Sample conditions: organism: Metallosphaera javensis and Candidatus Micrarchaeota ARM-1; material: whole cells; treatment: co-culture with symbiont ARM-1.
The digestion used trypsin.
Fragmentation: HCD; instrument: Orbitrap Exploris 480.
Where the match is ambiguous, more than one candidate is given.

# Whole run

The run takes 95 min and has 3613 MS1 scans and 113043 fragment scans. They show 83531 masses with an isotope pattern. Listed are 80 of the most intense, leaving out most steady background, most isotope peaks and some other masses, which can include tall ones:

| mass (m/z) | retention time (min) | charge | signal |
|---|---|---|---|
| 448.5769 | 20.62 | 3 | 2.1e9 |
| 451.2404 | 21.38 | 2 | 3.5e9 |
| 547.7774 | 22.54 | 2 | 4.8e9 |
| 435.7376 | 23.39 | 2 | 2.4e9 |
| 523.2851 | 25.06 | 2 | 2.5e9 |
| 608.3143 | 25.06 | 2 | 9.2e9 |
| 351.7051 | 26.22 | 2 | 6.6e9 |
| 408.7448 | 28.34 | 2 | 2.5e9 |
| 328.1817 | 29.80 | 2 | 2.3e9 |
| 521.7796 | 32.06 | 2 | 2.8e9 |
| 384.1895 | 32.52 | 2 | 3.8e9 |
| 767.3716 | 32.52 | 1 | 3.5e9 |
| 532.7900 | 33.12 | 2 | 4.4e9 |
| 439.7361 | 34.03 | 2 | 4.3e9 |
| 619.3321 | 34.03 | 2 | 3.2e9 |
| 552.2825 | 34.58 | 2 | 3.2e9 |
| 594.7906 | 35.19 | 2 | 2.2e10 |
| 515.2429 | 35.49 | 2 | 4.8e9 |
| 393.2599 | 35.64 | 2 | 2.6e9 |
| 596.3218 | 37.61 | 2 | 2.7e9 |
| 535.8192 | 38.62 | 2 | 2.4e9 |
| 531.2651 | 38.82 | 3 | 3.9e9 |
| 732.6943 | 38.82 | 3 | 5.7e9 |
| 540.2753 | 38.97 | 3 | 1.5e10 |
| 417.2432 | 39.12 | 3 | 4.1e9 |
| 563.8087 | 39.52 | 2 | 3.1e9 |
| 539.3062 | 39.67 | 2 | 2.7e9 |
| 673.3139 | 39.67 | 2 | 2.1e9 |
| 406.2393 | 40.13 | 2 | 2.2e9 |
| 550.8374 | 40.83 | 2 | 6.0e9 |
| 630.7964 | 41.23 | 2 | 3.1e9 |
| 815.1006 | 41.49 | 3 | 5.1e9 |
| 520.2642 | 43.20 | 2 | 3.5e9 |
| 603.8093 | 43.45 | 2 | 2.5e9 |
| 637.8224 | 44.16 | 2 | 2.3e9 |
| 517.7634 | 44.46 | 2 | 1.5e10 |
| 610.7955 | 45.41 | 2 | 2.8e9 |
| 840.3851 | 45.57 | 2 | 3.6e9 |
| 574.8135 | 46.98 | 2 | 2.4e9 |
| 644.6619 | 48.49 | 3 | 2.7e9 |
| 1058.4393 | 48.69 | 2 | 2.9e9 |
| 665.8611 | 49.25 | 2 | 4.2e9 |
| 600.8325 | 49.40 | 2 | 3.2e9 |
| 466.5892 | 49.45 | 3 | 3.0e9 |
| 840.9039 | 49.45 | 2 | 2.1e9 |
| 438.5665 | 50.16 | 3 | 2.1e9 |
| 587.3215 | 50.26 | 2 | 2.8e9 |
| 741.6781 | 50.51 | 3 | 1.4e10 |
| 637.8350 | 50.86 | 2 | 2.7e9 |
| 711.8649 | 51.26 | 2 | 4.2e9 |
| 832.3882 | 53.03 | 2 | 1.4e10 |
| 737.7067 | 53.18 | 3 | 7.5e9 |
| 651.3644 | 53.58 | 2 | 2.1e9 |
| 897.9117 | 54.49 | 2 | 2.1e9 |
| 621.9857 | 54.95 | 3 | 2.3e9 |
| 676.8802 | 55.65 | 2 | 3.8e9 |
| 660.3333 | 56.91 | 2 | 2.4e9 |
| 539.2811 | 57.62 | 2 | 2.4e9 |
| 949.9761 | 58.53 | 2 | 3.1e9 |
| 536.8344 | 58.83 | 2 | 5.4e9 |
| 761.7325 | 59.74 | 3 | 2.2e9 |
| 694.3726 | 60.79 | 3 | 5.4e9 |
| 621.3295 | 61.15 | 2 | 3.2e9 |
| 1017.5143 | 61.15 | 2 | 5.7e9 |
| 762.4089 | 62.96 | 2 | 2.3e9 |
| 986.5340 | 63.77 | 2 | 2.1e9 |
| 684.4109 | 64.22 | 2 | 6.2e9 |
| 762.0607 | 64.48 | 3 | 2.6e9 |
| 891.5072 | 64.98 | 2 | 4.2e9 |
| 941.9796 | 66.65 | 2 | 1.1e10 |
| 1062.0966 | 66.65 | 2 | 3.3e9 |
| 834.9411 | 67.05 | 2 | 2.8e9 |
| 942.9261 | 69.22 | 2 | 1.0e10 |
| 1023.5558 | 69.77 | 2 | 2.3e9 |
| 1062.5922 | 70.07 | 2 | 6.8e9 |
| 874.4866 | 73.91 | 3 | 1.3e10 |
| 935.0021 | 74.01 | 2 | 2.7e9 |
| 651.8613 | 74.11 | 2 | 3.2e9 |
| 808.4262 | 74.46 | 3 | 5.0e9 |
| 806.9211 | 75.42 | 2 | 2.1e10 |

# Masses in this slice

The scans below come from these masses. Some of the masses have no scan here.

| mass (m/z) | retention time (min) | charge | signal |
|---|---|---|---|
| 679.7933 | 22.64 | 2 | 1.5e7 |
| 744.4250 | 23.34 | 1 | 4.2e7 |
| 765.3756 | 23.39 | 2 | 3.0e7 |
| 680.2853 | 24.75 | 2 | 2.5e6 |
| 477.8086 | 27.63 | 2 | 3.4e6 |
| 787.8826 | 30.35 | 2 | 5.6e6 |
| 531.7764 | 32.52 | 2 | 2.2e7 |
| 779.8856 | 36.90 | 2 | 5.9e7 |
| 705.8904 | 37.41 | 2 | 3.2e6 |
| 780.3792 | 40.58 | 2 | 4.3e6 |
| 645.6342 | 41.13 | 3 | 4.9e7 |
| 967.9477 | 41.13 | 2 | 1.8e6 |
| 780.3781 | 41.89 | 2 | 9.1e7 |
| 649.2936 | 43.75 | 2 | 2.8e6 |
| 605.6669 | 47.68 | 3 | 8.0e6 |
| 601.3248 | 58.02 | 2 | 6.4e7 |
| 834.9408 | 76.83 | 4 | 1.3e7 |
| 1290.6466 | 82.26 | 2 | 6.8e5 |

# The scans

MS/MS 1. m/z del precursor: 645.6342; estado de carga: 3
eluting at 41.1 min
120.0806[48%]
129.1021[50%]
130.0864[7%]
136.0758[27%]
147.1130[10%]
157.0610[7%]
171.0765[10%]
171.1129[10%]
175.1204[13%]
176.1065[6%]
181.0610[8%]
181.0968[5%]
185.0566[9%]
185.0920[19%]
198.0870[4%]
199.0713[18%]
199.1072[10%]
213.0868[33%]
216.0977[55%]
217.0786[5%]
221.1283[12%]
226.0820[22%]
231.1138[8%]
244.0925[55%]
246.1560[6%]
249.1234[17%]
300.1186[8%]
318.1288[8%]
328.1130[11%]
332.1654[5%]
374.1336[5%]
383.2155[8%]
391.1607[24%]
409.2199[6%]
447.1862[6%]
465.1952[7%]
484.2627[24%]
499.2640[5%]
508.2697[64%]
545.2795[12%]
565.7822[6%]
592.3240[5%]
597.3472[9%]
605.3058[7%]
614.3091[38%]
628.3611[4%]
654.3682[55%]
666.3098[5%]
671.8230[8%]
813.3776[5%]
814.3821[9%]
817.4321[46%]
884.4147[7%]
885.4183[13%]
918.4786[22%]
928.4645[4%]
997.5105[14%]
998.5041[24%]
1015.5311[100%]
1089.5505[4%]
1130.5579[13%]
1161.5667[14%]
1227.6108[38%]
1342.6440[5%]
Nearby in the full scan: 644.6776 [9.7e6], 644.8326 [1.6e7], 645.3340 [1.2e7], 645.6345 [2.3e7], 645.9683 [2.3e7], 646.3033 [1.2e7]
Fragment annotation: 175.12 is y1, 246.16 is y2, 383.22 is y3, 484.26 is y4, 597.35 is y5, 654.37 is y6, 817.43 is y7, 409.22 is y7^2, 918.48 is y8, 1015.53 is y9, 508.27 is y9^2, 1130.56 is y10, 565.78 is y10^2, 1227.61 is y11, 614.31 is y11^2, 1342.64 is y12, 671.82 is y12^2, 244.09 is b2, 391.16 is b3, 998.50 is y9-17, 499.26 is y9-18^2, 605.31 is y11-18^2, 226.08 is b2-18, 374.13 is b3-17, 216.10 is a2, 171.11 is GI internal, 181.10 is PT-18 internal, 185.09 is DP-28 internal, 199.11 is PT internal, 213.09 is DP internal, 221.13 is FT-28 internal, 231.11 is FT-18 internal, 249.12 is FT internal, 300.12 is TTD-18 internal, 318.13 is TTD internal, 328.11 is DPD internal, 465.20 is FTTD internal, 120.08 is immonium F, 136.08 is immonium Y
What it could be:
* NEFTTDPDPTYGITHAR | 0.99

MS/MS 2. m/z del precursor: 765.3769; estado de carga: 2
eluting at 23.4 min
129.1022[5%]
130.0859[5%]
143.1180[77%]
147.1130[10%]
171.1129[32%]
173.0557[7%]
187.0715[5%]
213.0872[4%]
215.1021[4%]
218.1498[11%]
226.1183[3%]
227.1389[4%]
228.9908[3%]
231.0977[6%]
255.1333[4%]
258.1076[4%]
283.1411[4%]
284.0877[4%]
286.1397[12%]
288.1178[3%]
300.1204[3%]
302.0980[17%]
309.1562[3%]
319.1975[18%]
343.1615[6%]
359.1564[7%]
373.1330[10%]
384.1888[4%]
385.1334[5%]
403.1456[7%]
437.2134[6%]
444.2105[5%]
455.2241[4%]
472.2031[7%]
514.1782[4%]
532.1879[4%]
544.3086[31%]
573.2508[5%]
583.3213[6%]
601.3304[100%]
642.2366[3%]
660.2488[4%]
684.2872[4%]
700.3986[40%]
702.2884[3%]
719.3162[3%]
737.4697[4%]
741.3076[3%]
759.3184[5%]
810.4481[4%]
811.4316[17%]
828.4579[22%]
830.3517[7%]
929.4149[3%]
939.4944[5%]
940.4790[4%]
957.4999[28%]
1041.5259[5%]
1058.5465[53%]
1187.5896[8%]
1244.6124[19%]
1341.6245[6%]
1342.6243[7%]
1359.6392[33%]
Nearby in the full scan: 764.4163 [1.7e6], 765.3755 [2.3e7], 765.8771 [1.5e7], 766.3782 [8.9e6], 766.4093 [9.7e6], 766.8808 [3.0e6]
Fragment annotation: 147.11 is y1, 218.15 is y2, 319.20 is y3, 544.31 is y5, 601.33 is y6, 700.40 is y7, 828.46 is y8, 957.50 is y9, 1058.55 is y10, 1187.59 is y11, 1244.61 is y12, 1359.64 is y13, 171.11 is b2, 286.14 is b3, 343.16 is b4, 472.20 is b5, 573.25 is b6, 702.29 is b7, 830.35 is b8, 929.41 is b9, 129.10 is y1-18, 130.09 is y1-17, 583.32 is y6-18, 810.45 is y8-18, 811.43 is y8-17, 939.49 is y9-18, 940.48 is y9-17, 1041.53 is y10-17, 1341.62 is y13-18, 684.29 is b7-18, 143.12 is a2, 444.21 is a5, 173.06 is DG internal, 187.07 is GE internal, 213.09 is ET-18 internal, 215.10 is VD internal, 226.12 is PQ internal, 231.10 is ET internal, 258.11 is EQ internal, 283.14 is GPQ internal, 284.09 is DGE-18 internal, 288.12 is GET internal, 302.10 is DGE internal, 359.16 is TEQ internal, 384.19 is GPQT internal, 403.15 is DGET internal, 1342.62 is y13-18 isotope
What it could be:
* AVDGETEQVGPQTAK | 0.99

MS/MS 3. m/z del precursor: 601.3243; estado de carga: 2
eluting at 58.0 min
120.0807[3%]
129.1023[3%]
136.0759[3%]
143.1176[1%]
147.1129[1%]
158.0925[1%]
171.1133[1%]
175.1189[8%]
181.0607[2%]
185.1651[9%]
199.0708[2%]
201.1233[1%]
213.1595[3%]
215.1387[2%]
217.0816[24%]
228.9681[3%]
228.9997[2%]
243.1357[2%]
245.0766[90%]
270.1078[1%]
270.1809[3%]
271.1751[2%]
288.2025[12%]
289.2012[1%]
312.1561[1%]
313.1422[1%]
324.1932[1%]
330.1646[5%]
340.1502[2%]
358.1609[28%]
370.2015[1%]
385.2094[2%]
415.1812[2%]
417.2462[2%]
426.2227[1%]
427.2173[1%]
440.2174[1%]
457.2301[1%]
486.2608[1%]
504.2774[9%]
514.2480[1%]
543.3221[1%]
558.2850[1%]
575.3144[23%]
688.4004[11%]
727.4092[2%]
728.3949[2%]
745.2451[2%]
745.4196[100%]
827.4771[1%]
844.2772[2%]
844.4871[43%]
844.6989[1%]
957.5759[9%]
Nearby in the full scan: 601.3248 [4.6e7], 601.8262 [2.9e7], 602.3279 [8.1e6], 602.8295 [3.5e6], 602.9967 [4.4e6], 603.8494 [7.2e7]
Fragment annotation: 175.12 is y1, 288.20 is y2, 417.25 is y3, 504.28 is y4, 575.31 is y5, 688.40 is y6, 745.42 is y7, 844.49 is y8, 957.58 is y9, 245.08 is b2, 358.16 is b3, 457.23 is b4, 514.25 is b5, 158.09 is y1-17, 271.18 is y2-17, 558.29 is y5-17, 727.41 is y7-18, 728.39 is y7-17, 340.15 is b3-18, 217.08 is a2, 330.16 is a3, 143.12 is GL-28 internal, 171.11 is GL internal, 185.17 is LV-28 internal, 213.16 is LV internal, 215.14 is EL-28 internal, 243.14 is EL internal, 270.18 is LVG internal
What it could be:
* DELVGLASEIR | 0.99

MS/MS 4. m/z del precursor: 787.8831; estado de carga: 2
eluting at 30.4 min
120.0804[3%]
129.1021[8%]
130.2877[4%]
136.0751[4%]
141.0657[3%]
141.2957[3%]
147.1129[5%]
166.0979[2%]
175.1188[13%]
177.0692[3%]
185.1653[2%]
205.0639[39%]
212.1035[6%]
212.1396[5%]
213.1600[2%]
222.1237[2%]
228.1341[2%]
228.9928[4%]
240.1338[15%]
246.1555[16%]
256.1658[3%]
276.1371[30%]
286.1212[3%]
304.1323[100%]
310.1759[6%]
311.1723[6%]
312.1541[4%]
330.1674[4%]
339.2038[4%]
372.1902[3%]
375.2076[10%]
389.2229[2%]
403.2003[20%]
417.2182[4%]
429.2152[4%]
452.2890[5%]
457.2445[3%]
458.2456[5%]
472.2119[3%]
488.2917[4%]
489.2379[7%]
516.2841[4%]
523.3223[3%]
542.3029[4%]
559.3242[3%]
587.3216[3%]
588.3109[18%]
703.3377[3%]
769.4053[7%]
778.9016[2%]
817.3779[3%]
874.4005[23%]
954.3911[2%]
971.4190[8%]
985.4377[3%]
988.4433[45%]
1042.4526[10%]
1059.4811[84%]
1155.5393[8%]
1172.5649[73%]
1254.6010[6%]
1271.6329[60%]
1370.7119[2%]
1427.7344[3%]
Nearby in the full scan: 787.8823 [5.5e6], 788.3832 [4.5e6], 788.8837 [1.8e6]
Fragment annotation: 175.12 is y1, 246.16 is y2, 489.24 is y4, 588.31 is y5, 703.34 is y6, 817.38 is y7, 874.40 is y8, 988.44 is y9, 1059.48 is y10, 1172.56 is y11, 1271.63 is y12, 1370.71 is y13, 1427.73 is y14, 205.06 is b2, 304.13 is b3, 403.20 is b4, 516.28 is b5, 587.32 is b6, 472.21 is y4-17, 971.42 is y9-17, 1042.45 is y10-17, 1155.54 is y11-17, 1254.60 is y12-17, 141.07 is b2-64, 240.13 is b3-64, 286.12 is b3-18, 339.20 is b4-64, 452.29 is b5-64, 523.32 is b6-64, 177.07 is a2, 276.14 is a3, 375.21 is a4, 488.29 is a5, 559.32 is a6, 185.17 is VL-28 internal, 213.16 is VL internal, 256.17 is GVV internal
What it could be:
* M[+15.9949]GVVLANGNDVNEAR | 0.99

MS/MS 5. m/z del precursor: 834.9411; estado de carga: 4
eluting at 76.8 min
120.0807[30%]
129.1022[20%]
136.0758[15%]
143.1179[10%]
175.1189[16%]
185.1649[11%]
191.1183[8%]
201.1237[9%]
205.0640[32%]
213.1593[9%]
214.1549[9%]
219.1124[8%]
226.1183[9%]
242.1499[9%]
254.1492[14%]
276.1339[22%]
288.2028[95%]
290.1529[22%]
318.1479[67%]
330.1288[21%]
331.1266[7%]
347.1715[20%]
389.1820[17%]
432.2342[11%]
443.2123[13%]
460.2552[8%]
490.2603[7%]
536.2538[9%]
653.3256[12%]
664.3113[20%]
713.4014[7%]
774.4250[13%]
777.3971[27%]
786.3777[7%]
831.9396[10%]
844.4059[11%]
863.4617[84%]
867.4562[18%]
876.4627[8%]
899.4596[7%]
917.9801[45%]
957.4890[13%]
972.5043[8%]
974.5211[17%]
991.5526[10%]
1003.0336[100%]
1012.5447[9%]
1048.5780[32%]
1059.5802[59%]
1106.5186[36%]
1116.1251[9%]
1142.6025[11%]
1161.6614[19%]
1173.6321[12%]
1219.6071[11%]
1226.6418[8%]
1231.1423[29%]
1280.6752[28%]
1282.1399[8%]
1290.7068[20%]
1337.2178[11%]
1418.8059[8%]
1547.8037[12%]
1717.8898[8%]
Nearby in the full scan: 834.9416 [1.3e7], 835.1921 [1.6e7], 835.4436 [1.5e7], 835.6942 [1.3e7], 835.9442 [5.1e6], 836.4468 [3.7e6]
Fragment annotation: 175.12 is y1, 288.20 is y2, 490.26 is y4, 653.33 is y5, 863.46 is y7, 432.23 is y7^2, 991.55 is y8, 1048.58 is y9, 1161.66 is y10, 1290.71 is y11, 1418.81 is y12, 774.43 is y13^2, 831.94 is y14^2, 867.46 is y15^2, 917.98 is y16^2, 974.52 is y17^2, 1003.03 is y18^2, 1059.58 is y19^2, 1116.13 is y20^2, 1173.63 is y21^2, 1231.14 is y22^2, 1280.68 is y23^2, 1337.22 is y24^2, 205.06 is b2, 318.15 is b3, 389.18 is b4, 536.25 is b5, 664.31 is b6, 777.40 is b7, 876.46 is b8, 1106.52 is b10, 1219.61 is b11, 254.15 is b3-64, 713.40 is b7-64, 290.15 is a3, 185.16 is IV-28 internal, 191.12 is AF-28 internal, 213.16 is IV internal, 214.15 is QI-28 internal, 219.11 is AF internal, 242.15 is QI internal, 276.13 is FQ internal, 330.13 is VDD internal, 347.17 is AFQ internal, 443.21 is IVDD internal, 460.26 is IAFQ internal, 120.08 is immonium F, 136.08 is immonium Y
What it could be:
* M[+15.9949]GIAFQIVDDILGITADEKELGKPLYSDIR | 0.99
Looks chimeric with: DSGALDVLINFSYGAK (2+), giving 331.13 is b4, 786.38 is y7, 899.46 is y8, 1012.54 is y9, 1226.64 is y11

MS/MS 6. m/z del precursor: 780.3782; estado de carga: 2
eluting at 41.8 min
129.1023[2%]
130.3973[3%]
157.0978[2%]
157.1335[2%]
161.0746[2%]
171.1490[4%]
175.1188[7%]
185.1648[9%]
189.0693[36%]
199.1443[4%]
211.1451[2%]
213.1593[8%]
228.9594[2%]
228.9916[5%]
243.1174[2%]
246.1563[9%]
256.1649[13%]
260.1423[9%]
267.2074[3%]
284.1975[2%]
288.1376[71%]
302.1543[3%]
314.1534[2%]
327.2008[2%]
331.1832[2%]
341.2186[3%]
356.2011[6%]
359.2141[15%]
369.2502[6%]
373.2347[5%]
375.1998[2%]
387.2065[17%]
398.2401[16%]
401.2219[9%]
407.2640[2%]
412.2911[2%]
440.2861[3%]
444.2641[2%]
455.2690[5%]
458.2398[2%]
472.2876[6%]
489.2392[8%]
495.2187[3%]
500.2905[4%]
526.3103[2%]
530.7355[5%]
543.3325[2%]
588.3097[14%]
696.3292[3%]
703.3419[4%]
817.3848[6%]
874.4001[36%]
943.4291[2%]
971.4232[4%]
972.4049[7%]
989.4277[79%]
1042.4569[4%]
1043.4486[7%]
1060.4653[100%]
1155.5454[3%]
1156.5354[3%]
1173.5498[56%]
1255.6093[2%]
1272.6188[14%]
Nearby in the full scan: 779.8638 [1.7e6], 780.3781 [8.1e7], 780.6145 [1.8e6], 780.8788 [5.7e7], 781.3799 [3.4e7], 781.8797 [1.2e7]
Against scan 4, the neutral mass is about 15.01 Da lighter. Recurring here: that scan's y1, y2, y4, y5, y6, y7 and y8.
Fragment annotation: 175.12 is y1, 246.16 is y2, 375.20 is y3, 489.24 is y4, 588.31 is y5, 703.34 is y6, 817.38 is y7, 874.40 is y8, 989.43 is y9, 495.22 is y9^2, 1060.47 is y10, 530.74 is y10^2, 1173.55 is y11, 1272.62 is y12, 189.07 is b2, 288.14 is b3, 387.21 is b4, 500.29 is b5, 971.42 is y9-18, 972.40 is y9-17, 1042.46 is y10-18, 1043.45 is y10-17, 1155.55 is y11-18, 161.07 is a2, 260.14 is a3, 359.21 is a4, 129.10 is GV-28 internal, 157.10 is GV internal, 171.15 is VV-28 internal, 185.16 is VL-28 internal, 199.14 is VV internal, 213.16 is VL internal, 256.16 is GVV internal, 284.20 is VLA internal, 369.25 is GVVL internal
What it could be:
* MGVVLAN[+0.9840]GNDVNEAR | 0.99

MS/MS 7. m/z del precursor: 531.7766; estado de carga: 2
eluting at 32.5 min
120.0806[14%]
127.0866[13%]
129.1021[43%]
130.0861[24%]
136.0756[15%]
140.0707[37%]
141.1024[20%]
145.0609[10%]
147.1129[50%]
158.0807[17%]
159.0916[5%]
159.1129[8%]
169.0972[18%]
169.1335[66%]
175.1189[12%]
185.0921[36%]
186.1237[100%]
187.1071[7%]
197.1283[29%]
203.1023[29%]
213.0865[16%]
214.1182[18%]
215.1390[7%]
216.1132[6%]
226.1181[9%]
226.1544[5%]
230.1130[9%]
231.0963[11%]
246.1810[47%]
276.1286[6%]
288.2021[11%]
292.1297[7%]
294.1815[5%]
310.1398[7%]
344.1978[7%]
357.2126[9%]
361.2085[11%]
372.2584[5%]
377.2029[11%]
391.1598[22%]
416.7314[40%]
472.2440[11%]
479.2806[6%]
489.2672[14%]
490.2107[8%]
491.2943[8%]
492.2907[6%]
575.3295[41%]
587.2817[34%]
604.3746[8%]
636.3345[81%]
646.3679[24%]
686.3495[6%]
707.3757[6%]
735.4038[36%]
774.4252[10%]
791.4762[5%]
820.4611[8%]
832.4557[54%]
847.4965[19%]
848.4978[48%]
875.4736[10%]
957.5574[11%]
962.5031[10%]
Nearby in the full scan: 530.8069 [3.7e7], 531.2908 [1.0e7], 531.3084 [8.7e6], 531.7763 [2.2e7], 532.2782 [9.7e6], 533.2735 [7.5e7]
Fragment annotation: 147.11 is y1, 246.18 is y2, 361.21 is y3, 489.27 is y4, 636.33 is y5, 735.40 is y6, 832.46 is y7, 416.73 is y7^2, 231.10 is b2, 129.10 is y1-18, 130.09 is y1-17, 472.24 is y4-17, 213.09 is b2-18, 310.14 is b3-18, 203.10 is a2, 344.20 is PVF internal, 391.16 is FQD internal, 587.28 is PVFQD internal, 686.35 is PVFQDV internal, 120.08 is immonium F
What it could be:
* ETPVFQDVK | 0.99
Looks chimeric with: VSTQAPFGVR (2+), giving 175.12 is y1, 187.11 is b2, 575.33 is y5, 646.37 is y6, 774.43 is y7, 875.47 is y8, 962.50 is y9

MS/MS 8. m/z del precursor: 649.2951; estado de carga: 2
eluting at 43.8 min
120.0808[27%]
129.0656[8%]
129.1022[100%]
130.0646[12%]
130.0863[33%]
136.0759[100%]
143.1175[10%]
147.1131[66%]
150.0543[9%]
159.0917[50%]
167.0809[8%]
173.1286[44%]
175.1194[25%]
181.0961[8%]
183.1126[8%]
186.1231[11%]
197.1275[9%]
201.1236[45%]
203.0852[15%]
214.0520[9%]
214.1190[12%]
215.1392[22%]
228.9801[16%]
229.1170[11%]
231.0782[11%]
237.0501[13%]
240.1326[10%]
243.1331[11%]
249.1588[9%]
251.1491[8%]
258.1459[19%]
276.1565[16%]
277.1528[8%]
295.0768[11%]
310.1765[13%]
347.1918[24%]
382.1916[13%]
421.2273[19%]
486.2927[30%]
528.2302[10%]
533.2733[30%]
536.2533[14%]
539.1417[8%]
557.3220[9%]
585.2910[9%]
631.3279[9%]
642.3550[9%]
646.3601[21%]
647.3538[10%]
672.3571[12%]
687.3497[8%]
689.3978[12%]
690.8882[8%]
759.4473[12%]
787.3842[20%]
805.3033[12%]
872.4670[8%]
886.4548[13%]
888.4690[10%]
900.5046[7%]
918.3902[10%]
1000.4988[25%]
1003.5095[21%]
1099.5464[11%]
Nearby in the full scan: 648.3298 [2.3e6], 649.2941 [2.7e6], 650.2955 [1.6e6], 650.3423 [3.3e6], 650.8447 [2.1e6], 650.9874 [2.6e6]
Fragment annotation: 147.11 is y1, 276.16 is y2, 347.19 is y3, 533.27 is y4, 646.36 is y5, 759.45 is y6, 888.47 is y7, 1003.51 is y8, 295.08 is b2, 539.14 is b4, 129.10 is y1-18, 130.09 is y1-17, 258.15 is y2-18, 231.08 is b2-64, 159.09 is immonium W
What it could be:
* M[+15.9949]M[+15.9949]DEILWAEK | 0.99

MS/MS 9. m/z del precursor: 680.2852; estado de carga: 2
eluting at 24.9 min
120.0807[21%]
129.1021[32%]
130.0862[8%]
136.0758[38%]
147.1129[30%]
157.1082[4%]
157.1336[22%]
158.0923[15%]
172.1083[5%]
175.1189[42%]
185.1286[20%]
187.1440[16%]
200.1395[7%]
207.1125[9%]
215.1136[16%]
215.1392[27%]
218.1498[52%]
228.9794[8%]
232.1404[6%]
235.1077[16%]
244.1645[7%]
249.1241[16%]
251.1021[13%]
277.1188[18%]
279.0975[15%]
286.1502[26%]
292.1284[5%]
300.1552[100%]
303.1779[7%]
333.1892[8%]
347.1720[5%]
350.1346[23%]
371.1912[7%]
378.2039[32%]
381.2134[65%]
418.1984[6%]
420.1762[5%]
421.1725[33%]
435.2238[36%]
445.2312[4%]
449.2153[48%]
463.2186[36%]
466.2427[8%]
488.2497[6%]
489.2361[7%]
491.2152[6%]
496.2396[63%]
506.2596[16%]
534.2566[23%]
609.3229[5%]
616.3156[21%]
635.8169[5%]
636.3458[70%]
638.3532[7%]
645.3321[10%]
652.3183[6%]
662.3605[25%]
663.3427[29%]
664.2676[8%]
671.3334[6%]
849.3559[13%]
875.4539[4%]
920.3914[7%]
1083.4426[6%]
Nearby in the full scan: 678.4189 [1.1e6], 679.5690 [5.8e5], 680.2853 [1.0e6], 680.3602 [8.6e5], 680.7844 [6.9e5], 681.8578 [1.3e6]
Fragment annotation: 147.11 is y1, 664.27 is y6, 849.36 is y8, 920.39 is y9, 1083.44 is y10, 277.12 is b2, 129.10 is y1-18, 130.09 is y1-17, 249.12 is a2, 120.08 is immonium F, 136.08 is immonium Y
What it could be:
* FEYAGQN[+0.9840]C[+57.0215]NAGK | 0.50
* FEYAGQNC[+57.0215]N[+0.9840]AGK | 0.25
Localization is not certain.

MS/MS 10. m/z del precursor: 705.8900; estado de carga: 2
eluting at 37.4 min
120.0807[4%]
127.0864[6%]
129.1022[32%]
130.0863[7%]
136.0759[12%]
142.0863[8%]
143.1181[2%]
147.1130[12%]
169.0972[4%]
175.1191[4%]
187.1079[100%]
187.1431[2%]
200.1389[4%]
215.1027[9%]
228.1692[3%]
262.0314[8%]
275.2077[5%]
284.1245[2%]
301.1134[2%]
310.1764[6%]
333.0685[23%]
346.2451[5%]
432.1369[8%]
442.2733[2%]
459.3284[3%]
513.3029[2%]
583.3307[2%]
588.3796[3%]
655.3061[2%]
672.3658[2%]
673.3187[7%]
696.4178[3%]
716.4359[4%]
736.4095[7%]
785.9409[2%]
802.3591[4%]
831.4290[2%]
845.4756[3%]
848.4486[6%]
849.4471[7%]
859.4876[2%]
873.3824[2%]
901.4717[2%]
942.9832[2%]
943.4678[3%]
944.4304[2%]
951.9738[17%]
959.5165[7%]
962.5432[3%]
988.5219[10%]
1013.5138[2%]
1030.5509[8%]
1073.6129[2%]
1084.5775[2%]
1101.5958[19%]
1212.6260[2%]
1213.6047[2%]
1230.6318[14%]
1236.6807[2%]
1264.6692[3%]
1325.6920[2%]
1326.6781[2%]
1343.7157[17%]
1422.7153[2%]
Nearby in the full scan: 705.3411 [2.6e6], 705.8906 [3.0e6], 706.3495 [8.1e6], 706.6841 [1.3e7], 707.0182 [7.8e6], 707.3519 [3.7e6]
Fragment annotation: 147.11 is y1, 310.18 is y2, 1084.58 is y8, 583.33 is b5, 696.42 is b6, 859.49 is b7, 988.52 is b8, 1101.60 is b9, 1264.67 is b10, 129.10 is y1-18, 130.09 is y1-17, 1073.61 is a9, 1236.68 is a10, 136.08 is immonium Y
What it could be:
* RIGQQIYELYK | 0.99

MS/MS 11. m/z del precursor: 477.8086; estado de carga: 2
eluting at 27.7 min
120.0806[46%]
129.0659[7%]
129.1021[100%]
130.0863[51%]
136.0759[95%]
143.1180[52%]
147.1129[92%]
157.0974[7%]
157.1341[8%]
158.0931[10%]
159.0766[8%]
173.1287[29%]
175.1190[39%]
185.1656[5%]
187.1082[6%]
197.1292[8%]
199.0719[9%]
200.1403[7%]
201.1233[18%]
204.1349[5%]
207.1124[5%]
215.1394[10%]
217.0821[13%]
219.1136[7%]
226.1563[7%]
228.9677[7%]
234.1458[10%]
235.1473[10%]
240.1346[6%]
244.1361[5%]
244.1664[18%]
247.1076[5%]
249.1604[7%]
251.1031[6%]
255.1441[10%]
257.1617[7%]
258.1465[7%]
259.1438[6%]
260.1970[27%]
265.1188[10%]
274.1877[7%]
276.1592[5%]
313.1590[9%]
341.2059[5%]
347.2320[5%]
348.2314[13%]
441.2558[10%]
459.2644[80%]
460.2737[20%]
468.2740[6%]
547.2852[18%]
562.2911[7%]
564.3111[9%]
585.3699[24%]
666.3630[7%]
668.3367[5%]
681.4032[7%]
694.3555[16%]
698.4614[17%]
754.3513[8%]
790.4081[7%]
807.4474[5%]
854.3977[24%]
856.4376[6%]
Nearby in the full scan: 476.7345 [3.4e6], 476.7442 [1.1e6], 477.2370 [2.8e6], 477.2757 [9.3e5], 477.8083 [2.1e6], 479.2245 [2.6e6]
Fragment annotation: -
What it could be: no reliable match

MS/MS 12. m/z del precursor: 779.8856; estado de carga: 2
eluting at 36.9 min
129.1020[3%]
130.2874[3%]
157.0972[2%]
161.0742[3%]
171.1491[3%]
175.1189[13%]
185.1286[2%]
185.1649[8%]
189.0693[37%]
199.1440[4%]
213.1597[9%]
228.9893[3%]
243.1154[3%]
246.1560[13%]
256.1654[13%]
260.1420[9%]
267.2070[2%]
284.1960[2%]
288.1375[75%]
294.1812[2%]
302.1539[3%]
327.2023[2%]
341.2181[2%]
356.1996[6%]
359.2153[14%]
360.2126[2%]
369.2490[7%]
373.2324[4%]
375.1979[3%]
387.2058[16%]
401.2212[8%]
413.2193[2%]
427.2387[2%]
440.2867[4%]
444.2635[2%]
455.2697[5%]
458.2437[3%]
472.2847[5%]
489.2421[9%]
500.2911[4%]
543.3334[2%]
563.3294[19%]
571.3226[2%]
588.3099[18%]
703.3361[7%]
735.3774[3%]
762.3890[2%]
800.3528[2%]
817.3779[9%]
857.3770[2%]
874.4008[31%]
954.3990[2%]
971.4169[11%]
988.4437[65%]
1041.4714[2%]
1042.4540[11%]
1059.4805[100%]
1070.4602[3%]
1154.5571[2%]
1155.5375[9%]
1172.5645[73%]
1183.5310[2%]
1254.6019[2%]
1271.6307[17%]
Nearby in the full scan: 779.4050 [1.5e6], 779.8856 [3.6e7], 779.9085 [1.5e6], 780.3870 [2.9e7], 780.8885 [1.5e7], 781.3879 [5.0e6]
Against scan 6, this peptide measures about 0.99 Da lighter. Shared peaks include scan 6's y1, y2, y3, y4, y5, y6, y7 and y8. Shifted by that mass: scan 6's y9 to 988.44, y10 to 1059.48, y11 to 1172.56, y12 to 1271.63.
Fragment annotation: 175.12 is y1, 246.16 is y2, 375.20 is y3, 489.24 is y4, 588.31 is y5, 703.34 is y6, 817.38 is y7, 874.40 is y8, 988.44 is y9, 1059.48 is y10, 1172.56 is y11, 1271.63 is y12, 189.07 is b2, 288.14 is b3, 387.21 is b4, 500.29 is b5, 571.32 is b6, 800.35 is y7-17, 857.38 is y8-17, 971.42 is y9-17, 1041.47 is y10-18, 1042.45 is y10-17, 1154.56 is y11-18, 1155.54 is y11-17, 1254.60 is y12-17, 161.07 is a2, 260.14 is a3, 543.33 is a6, 129.10 is GV-28 internal, 157.10 is GV internal, 171.15 is VV-28 internal, 185.13 is LA internal, 185.16 is VL-28 internal, 199.14 is VV internal, 213.16 is VL internal, 256.17 is GVV internal, 284.20 is VLA internal, 369.25 is GVVL internal
What it could be:
* MGVVLANGNDVNEAR | 0.99

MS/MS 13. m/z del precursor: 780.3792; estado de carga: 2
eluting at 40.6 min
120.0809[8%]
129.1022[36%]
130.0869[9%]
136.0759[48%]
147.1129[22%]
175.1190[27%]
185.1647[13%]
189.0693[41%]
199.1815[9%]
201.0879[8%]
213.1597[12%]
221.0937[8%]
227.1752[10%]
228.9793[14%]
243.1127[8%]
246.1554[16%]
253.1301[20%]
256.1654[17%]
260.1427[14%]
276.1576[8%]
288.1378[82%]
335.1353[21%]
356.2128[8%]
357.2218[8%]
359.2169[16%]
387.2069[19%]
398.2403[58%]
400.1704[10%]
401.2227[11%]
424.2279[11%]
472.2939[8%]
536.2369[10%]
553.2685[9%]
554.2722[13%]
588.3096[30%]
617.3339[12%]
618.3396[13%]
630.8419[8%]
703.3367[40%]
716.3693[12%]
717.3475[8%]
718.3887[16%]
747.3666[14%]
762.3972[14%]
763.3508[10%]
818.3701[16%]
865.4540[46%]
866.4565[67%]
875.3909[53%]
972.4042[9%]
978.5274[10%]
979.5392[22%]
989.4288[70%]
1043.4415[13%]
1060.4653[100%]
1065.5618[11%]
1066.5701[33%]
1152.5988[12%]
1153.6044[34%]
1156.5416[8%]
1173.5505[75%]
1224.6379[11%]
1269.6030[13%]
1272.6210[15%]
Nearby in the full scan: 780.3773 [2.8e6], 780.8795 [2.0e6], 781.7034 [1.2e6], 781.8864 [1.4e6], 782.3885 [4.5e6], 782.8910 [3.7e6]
Same precursor as scan 6. A modification may sit on another residue here, which would move the fragments between the two sites. Shared peaks include that scan's y1, y2, y5, y6, y9, y10, y11 and y12.
Fragment annotation: 175.12 is y1, 246.16 is y2, 588.31 is y5, 703.34 is y6, 818.37 is y7, 875.39 is y8, 989.43 is y9, 1060.47 is y10, 1173.55 is y11, 1272.62 is y12, 189.07 is b2, 288.14 is b3, 387.21 is b4, 972.40 is y9-17, 1043.44 is y10-17, 260.14 is a3, 185.16 is VL-28 internal, 201.09 is EA internal, 213.16 is VL internal, 256.17 is GVV internal, 398.24 is VLAN internal
What it could be:
* MGVVLANGN[+0.9840]DVNEAR | 0.99

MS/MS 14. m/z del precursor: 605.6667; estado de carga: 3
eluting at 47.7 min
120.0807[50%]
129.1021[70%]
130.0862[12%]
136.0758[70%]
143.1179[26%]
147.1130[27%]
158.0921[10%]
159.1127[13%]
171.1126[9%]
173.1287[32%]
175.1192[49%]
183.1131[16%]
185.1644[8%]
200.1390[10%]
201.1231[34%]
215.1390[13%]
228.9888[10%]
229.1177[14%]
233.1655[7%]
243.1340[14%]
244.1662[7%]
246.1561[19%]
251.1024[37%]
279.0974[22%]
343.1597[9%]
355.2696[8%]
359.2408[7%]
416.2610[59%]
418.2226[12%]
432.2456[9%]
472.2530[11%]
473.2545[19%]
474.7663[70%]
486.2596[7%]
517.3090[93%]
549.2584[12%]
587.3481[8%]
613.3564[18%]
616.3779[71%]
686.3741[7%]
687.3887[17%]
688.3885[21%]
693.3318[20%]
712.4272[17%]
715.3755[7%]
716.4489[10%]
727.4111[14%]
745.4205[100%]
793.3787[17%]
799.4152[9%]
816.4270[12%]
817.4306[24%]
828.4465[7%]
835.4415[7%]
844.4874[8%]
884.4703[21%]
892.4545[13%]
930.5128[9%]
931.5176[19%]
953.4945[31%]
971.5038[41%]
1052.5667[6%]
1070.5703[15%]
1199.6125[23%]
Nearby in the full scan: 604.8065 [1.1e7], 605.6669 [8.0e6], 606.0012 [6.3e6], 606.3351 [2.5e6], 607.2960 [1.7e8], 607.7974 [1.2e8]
Fragment annotation: 175.12 is y1, 246.16 is y2, 359.24 is y3, 416.26 is y4, 517.31 is y5, 616.38 is y6, 745.42 is y7, 844.49 is y8, 931.52 is y9, 355.27 is b3, 613.36 is b5, 712.43 is b6, 884.47 is b8, 971.50 is b9, 486.26 is b9^2, 1070.57 is b10, 1199.61 is b11, 158.09 is y1-17, 727.41 is y7-18, 835.44 is y16-17^2, 953.49 is b9-18, 1052.57 is b10-18, 143.12 is GL-28 internal, 171.11 is GL internal, 173.13 is VT-28 internal, 183.11 is VT-18 internal, 201.12 is VT internal, 215.14 is IE-28 internal, 229.12 is EV internal, 243.13 is IE internal
What it could be:
* KIIEEVGDSVEVTGLAR | 0.99

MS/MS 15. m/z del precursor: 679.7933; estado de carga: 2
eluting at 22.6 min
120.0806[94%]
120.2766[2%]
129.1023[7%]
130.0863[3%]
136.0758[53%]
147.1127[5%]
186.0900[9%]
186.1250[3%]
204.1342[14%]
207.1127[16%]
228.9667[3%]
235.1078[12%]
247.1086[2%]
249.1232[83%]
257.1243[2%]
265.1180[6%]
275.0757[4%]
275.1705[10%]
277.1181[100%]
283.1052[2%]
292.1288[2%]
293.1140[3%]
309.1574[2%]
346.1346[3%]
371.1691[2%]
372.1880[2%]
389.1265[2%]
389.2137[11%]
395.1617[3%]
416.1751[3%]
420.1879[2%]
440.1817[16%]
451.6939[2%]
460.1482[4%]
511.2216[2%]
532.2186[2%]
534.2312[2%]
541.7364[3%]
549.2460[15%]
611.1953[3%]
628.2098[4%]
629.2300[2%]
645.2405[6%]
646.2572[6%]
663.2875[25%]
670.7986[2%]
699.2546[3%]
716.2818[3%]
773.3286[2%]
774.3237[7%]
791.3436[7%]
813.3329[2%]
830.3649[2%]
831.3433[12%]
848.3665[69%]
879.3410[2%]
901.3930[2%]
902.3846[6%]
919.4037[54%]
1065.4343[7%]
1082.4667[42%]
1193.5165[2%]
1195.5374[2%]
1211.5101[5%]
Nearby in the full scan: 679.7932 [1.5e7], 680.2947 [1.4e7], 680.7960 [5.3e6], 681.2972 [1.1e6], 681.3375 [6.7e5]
Fragment annotation: 147.11 is y1, 204.13 is y2, 275.17 is y3, 389.21 is y4, 549.25 is y5, 663.29 is y6, 791.34 is y7, 848.37 is y8, 919.40 is y9, 1082.47 is y10, 541.74 is y10^2, 1211.51 is y11, 277.12 is b2, 440.18 is b3, 511.22 is b4, 129.10 is y1-18, 130.09 is y1-17, 186.13 is y2-18, 372.19 is y4-17, 532.22 is y5-17, 646.26 is y6-17, 774.32 is y7-17, 831.34 is y8-17, 416.18 is y8-17^2, 902.38 is y9-17, 451.69 is y9-17^2, 1065.43 is y10-17, 249.12 is a2, 207.11 is YA-28 internal, 235.11 is YA internal, 257.12 is AGQ internal, 265.12 is EY-28 internal, 292.13 is YAG internal, 293.11 is EY internal, 371.17 is AGQN internal, 389.13 is NC[+57.0215]N internal, 420.19 is YAGQ internal, 120.08 is immonium F, 136.08 is immonium Y
What it could be:
* FEYAGQNC[+57.0215]NAGK | 0.99

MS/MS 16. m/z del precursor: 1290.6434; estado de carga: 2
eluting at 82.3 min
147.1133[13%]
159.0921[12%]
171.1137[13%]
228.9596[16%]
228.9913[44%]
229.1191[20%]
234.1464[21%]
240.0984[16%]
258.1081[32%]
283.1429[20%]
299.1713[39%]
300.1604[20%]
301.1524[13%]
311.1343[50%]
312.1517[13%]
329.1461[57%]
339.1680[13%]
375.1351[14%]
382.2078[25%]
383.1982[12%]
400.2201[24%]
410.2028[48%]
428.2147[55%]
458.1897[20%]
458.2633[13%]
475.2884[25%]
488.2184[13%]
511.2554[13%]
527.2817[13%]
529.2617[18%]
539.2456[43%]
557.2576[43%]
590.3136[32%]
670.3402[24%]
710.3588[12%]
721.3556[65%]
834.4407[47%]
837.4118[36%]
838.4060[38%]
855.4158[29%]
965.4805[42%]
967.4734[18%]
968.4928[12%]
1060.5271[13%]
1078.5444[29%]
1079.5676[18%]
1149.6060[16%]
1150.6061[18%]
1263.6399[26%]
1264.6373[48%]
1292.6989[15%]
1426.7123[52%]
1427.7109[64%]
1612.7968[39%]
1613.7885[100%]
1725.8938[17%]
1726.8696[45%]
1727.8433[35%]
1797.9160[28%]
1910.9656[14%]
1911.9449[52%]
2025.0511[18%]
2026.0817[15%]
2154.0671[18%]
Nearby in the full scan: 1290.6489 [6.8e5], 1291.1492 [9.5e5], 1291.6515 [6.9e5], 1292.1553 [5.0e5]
Fragment annotation: 147.11 is y1, 234.15 is y2, 475.29 is y4, 590.31 is y5, 721.36 is y6, 834.44 is y7, 965.48 is y8, 1149.61 is y10, 1263.64 is y11, 1426.71 is y12, 1612.80 is y13, 1725.89 is y14, 1910.97 is y16, 258.11 is b3, 329.15 is b4, 428.21 is b5, 557.26 is b6, 670.34 is b7, 855.42 is b9, 968.49 is b10, 458.26 is y4-17, 240.10 is b3-18, 311.13 is b4-18, 410.20 is b5-18, 539.25 is b6-18, 837.41 is b9-18, 838.41 is b9-17, 301.15 is a4, 400.22 is a5, 529.26 is a6, 171.11 is AV internal, 229.12 is VE internal, 299.17 is INA internal, 375.14 is MDQ internal, 488.22 is IMDQ internal, 159.09 is immonium W, 1150.61 is y10 isotope, 1427.71 is y12 isotope
What it could be:
* EGAAVEINALWYNALMIMDQISK | 0.99

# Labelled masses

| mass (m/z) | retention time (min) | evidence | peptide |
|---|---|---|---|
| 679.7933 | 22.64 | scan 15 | FEYAGQNC[+57.0215]NAGK |
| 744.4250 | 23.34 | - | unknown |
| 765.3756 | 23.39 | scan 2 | AVDGETEQVGPQTAK |
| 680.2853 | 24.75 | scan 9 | FEYAGQN[+0.9840]C[+57.0215]NAGK (only a guess) |
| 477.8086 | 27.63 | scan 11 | unknown |
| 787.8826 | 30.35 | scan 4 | M[+15.9949]GVVLANGNDVNEAR |
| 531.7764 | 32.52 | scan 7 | ETPVFQDVK |
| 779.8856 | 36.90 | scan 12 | MGVVLANGNDVNEAR |
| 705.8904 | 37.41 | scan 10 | RIGQQIYELYK |
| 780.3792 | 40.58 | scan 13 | MGVVLANGN[+0.9840]DVNEAR |
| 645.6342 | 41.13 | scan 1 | NEFTTDPDPTYGITHAR |
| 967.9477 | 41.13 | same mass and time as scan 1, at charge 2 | NEFTTDPDPTYGITHAR |
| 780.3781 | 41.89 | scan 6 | MGVVLAN[+0.9840]GNDVNEAR |
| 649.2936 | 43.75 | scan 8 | M[+15.9949]M[+15.9949]DEILWAEK |
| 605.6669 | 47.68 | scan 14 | KIIEEVGDSVEVTGLAR |
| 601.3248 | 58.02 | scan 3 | DELVGLASEIR |
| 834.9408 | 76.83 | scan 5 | M[+15.9949]GIAFQIVDDILGITADEKELGKPLYSDIR |
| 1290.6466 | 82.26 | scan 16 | EGAAVEINALWYNALMIMDQISK |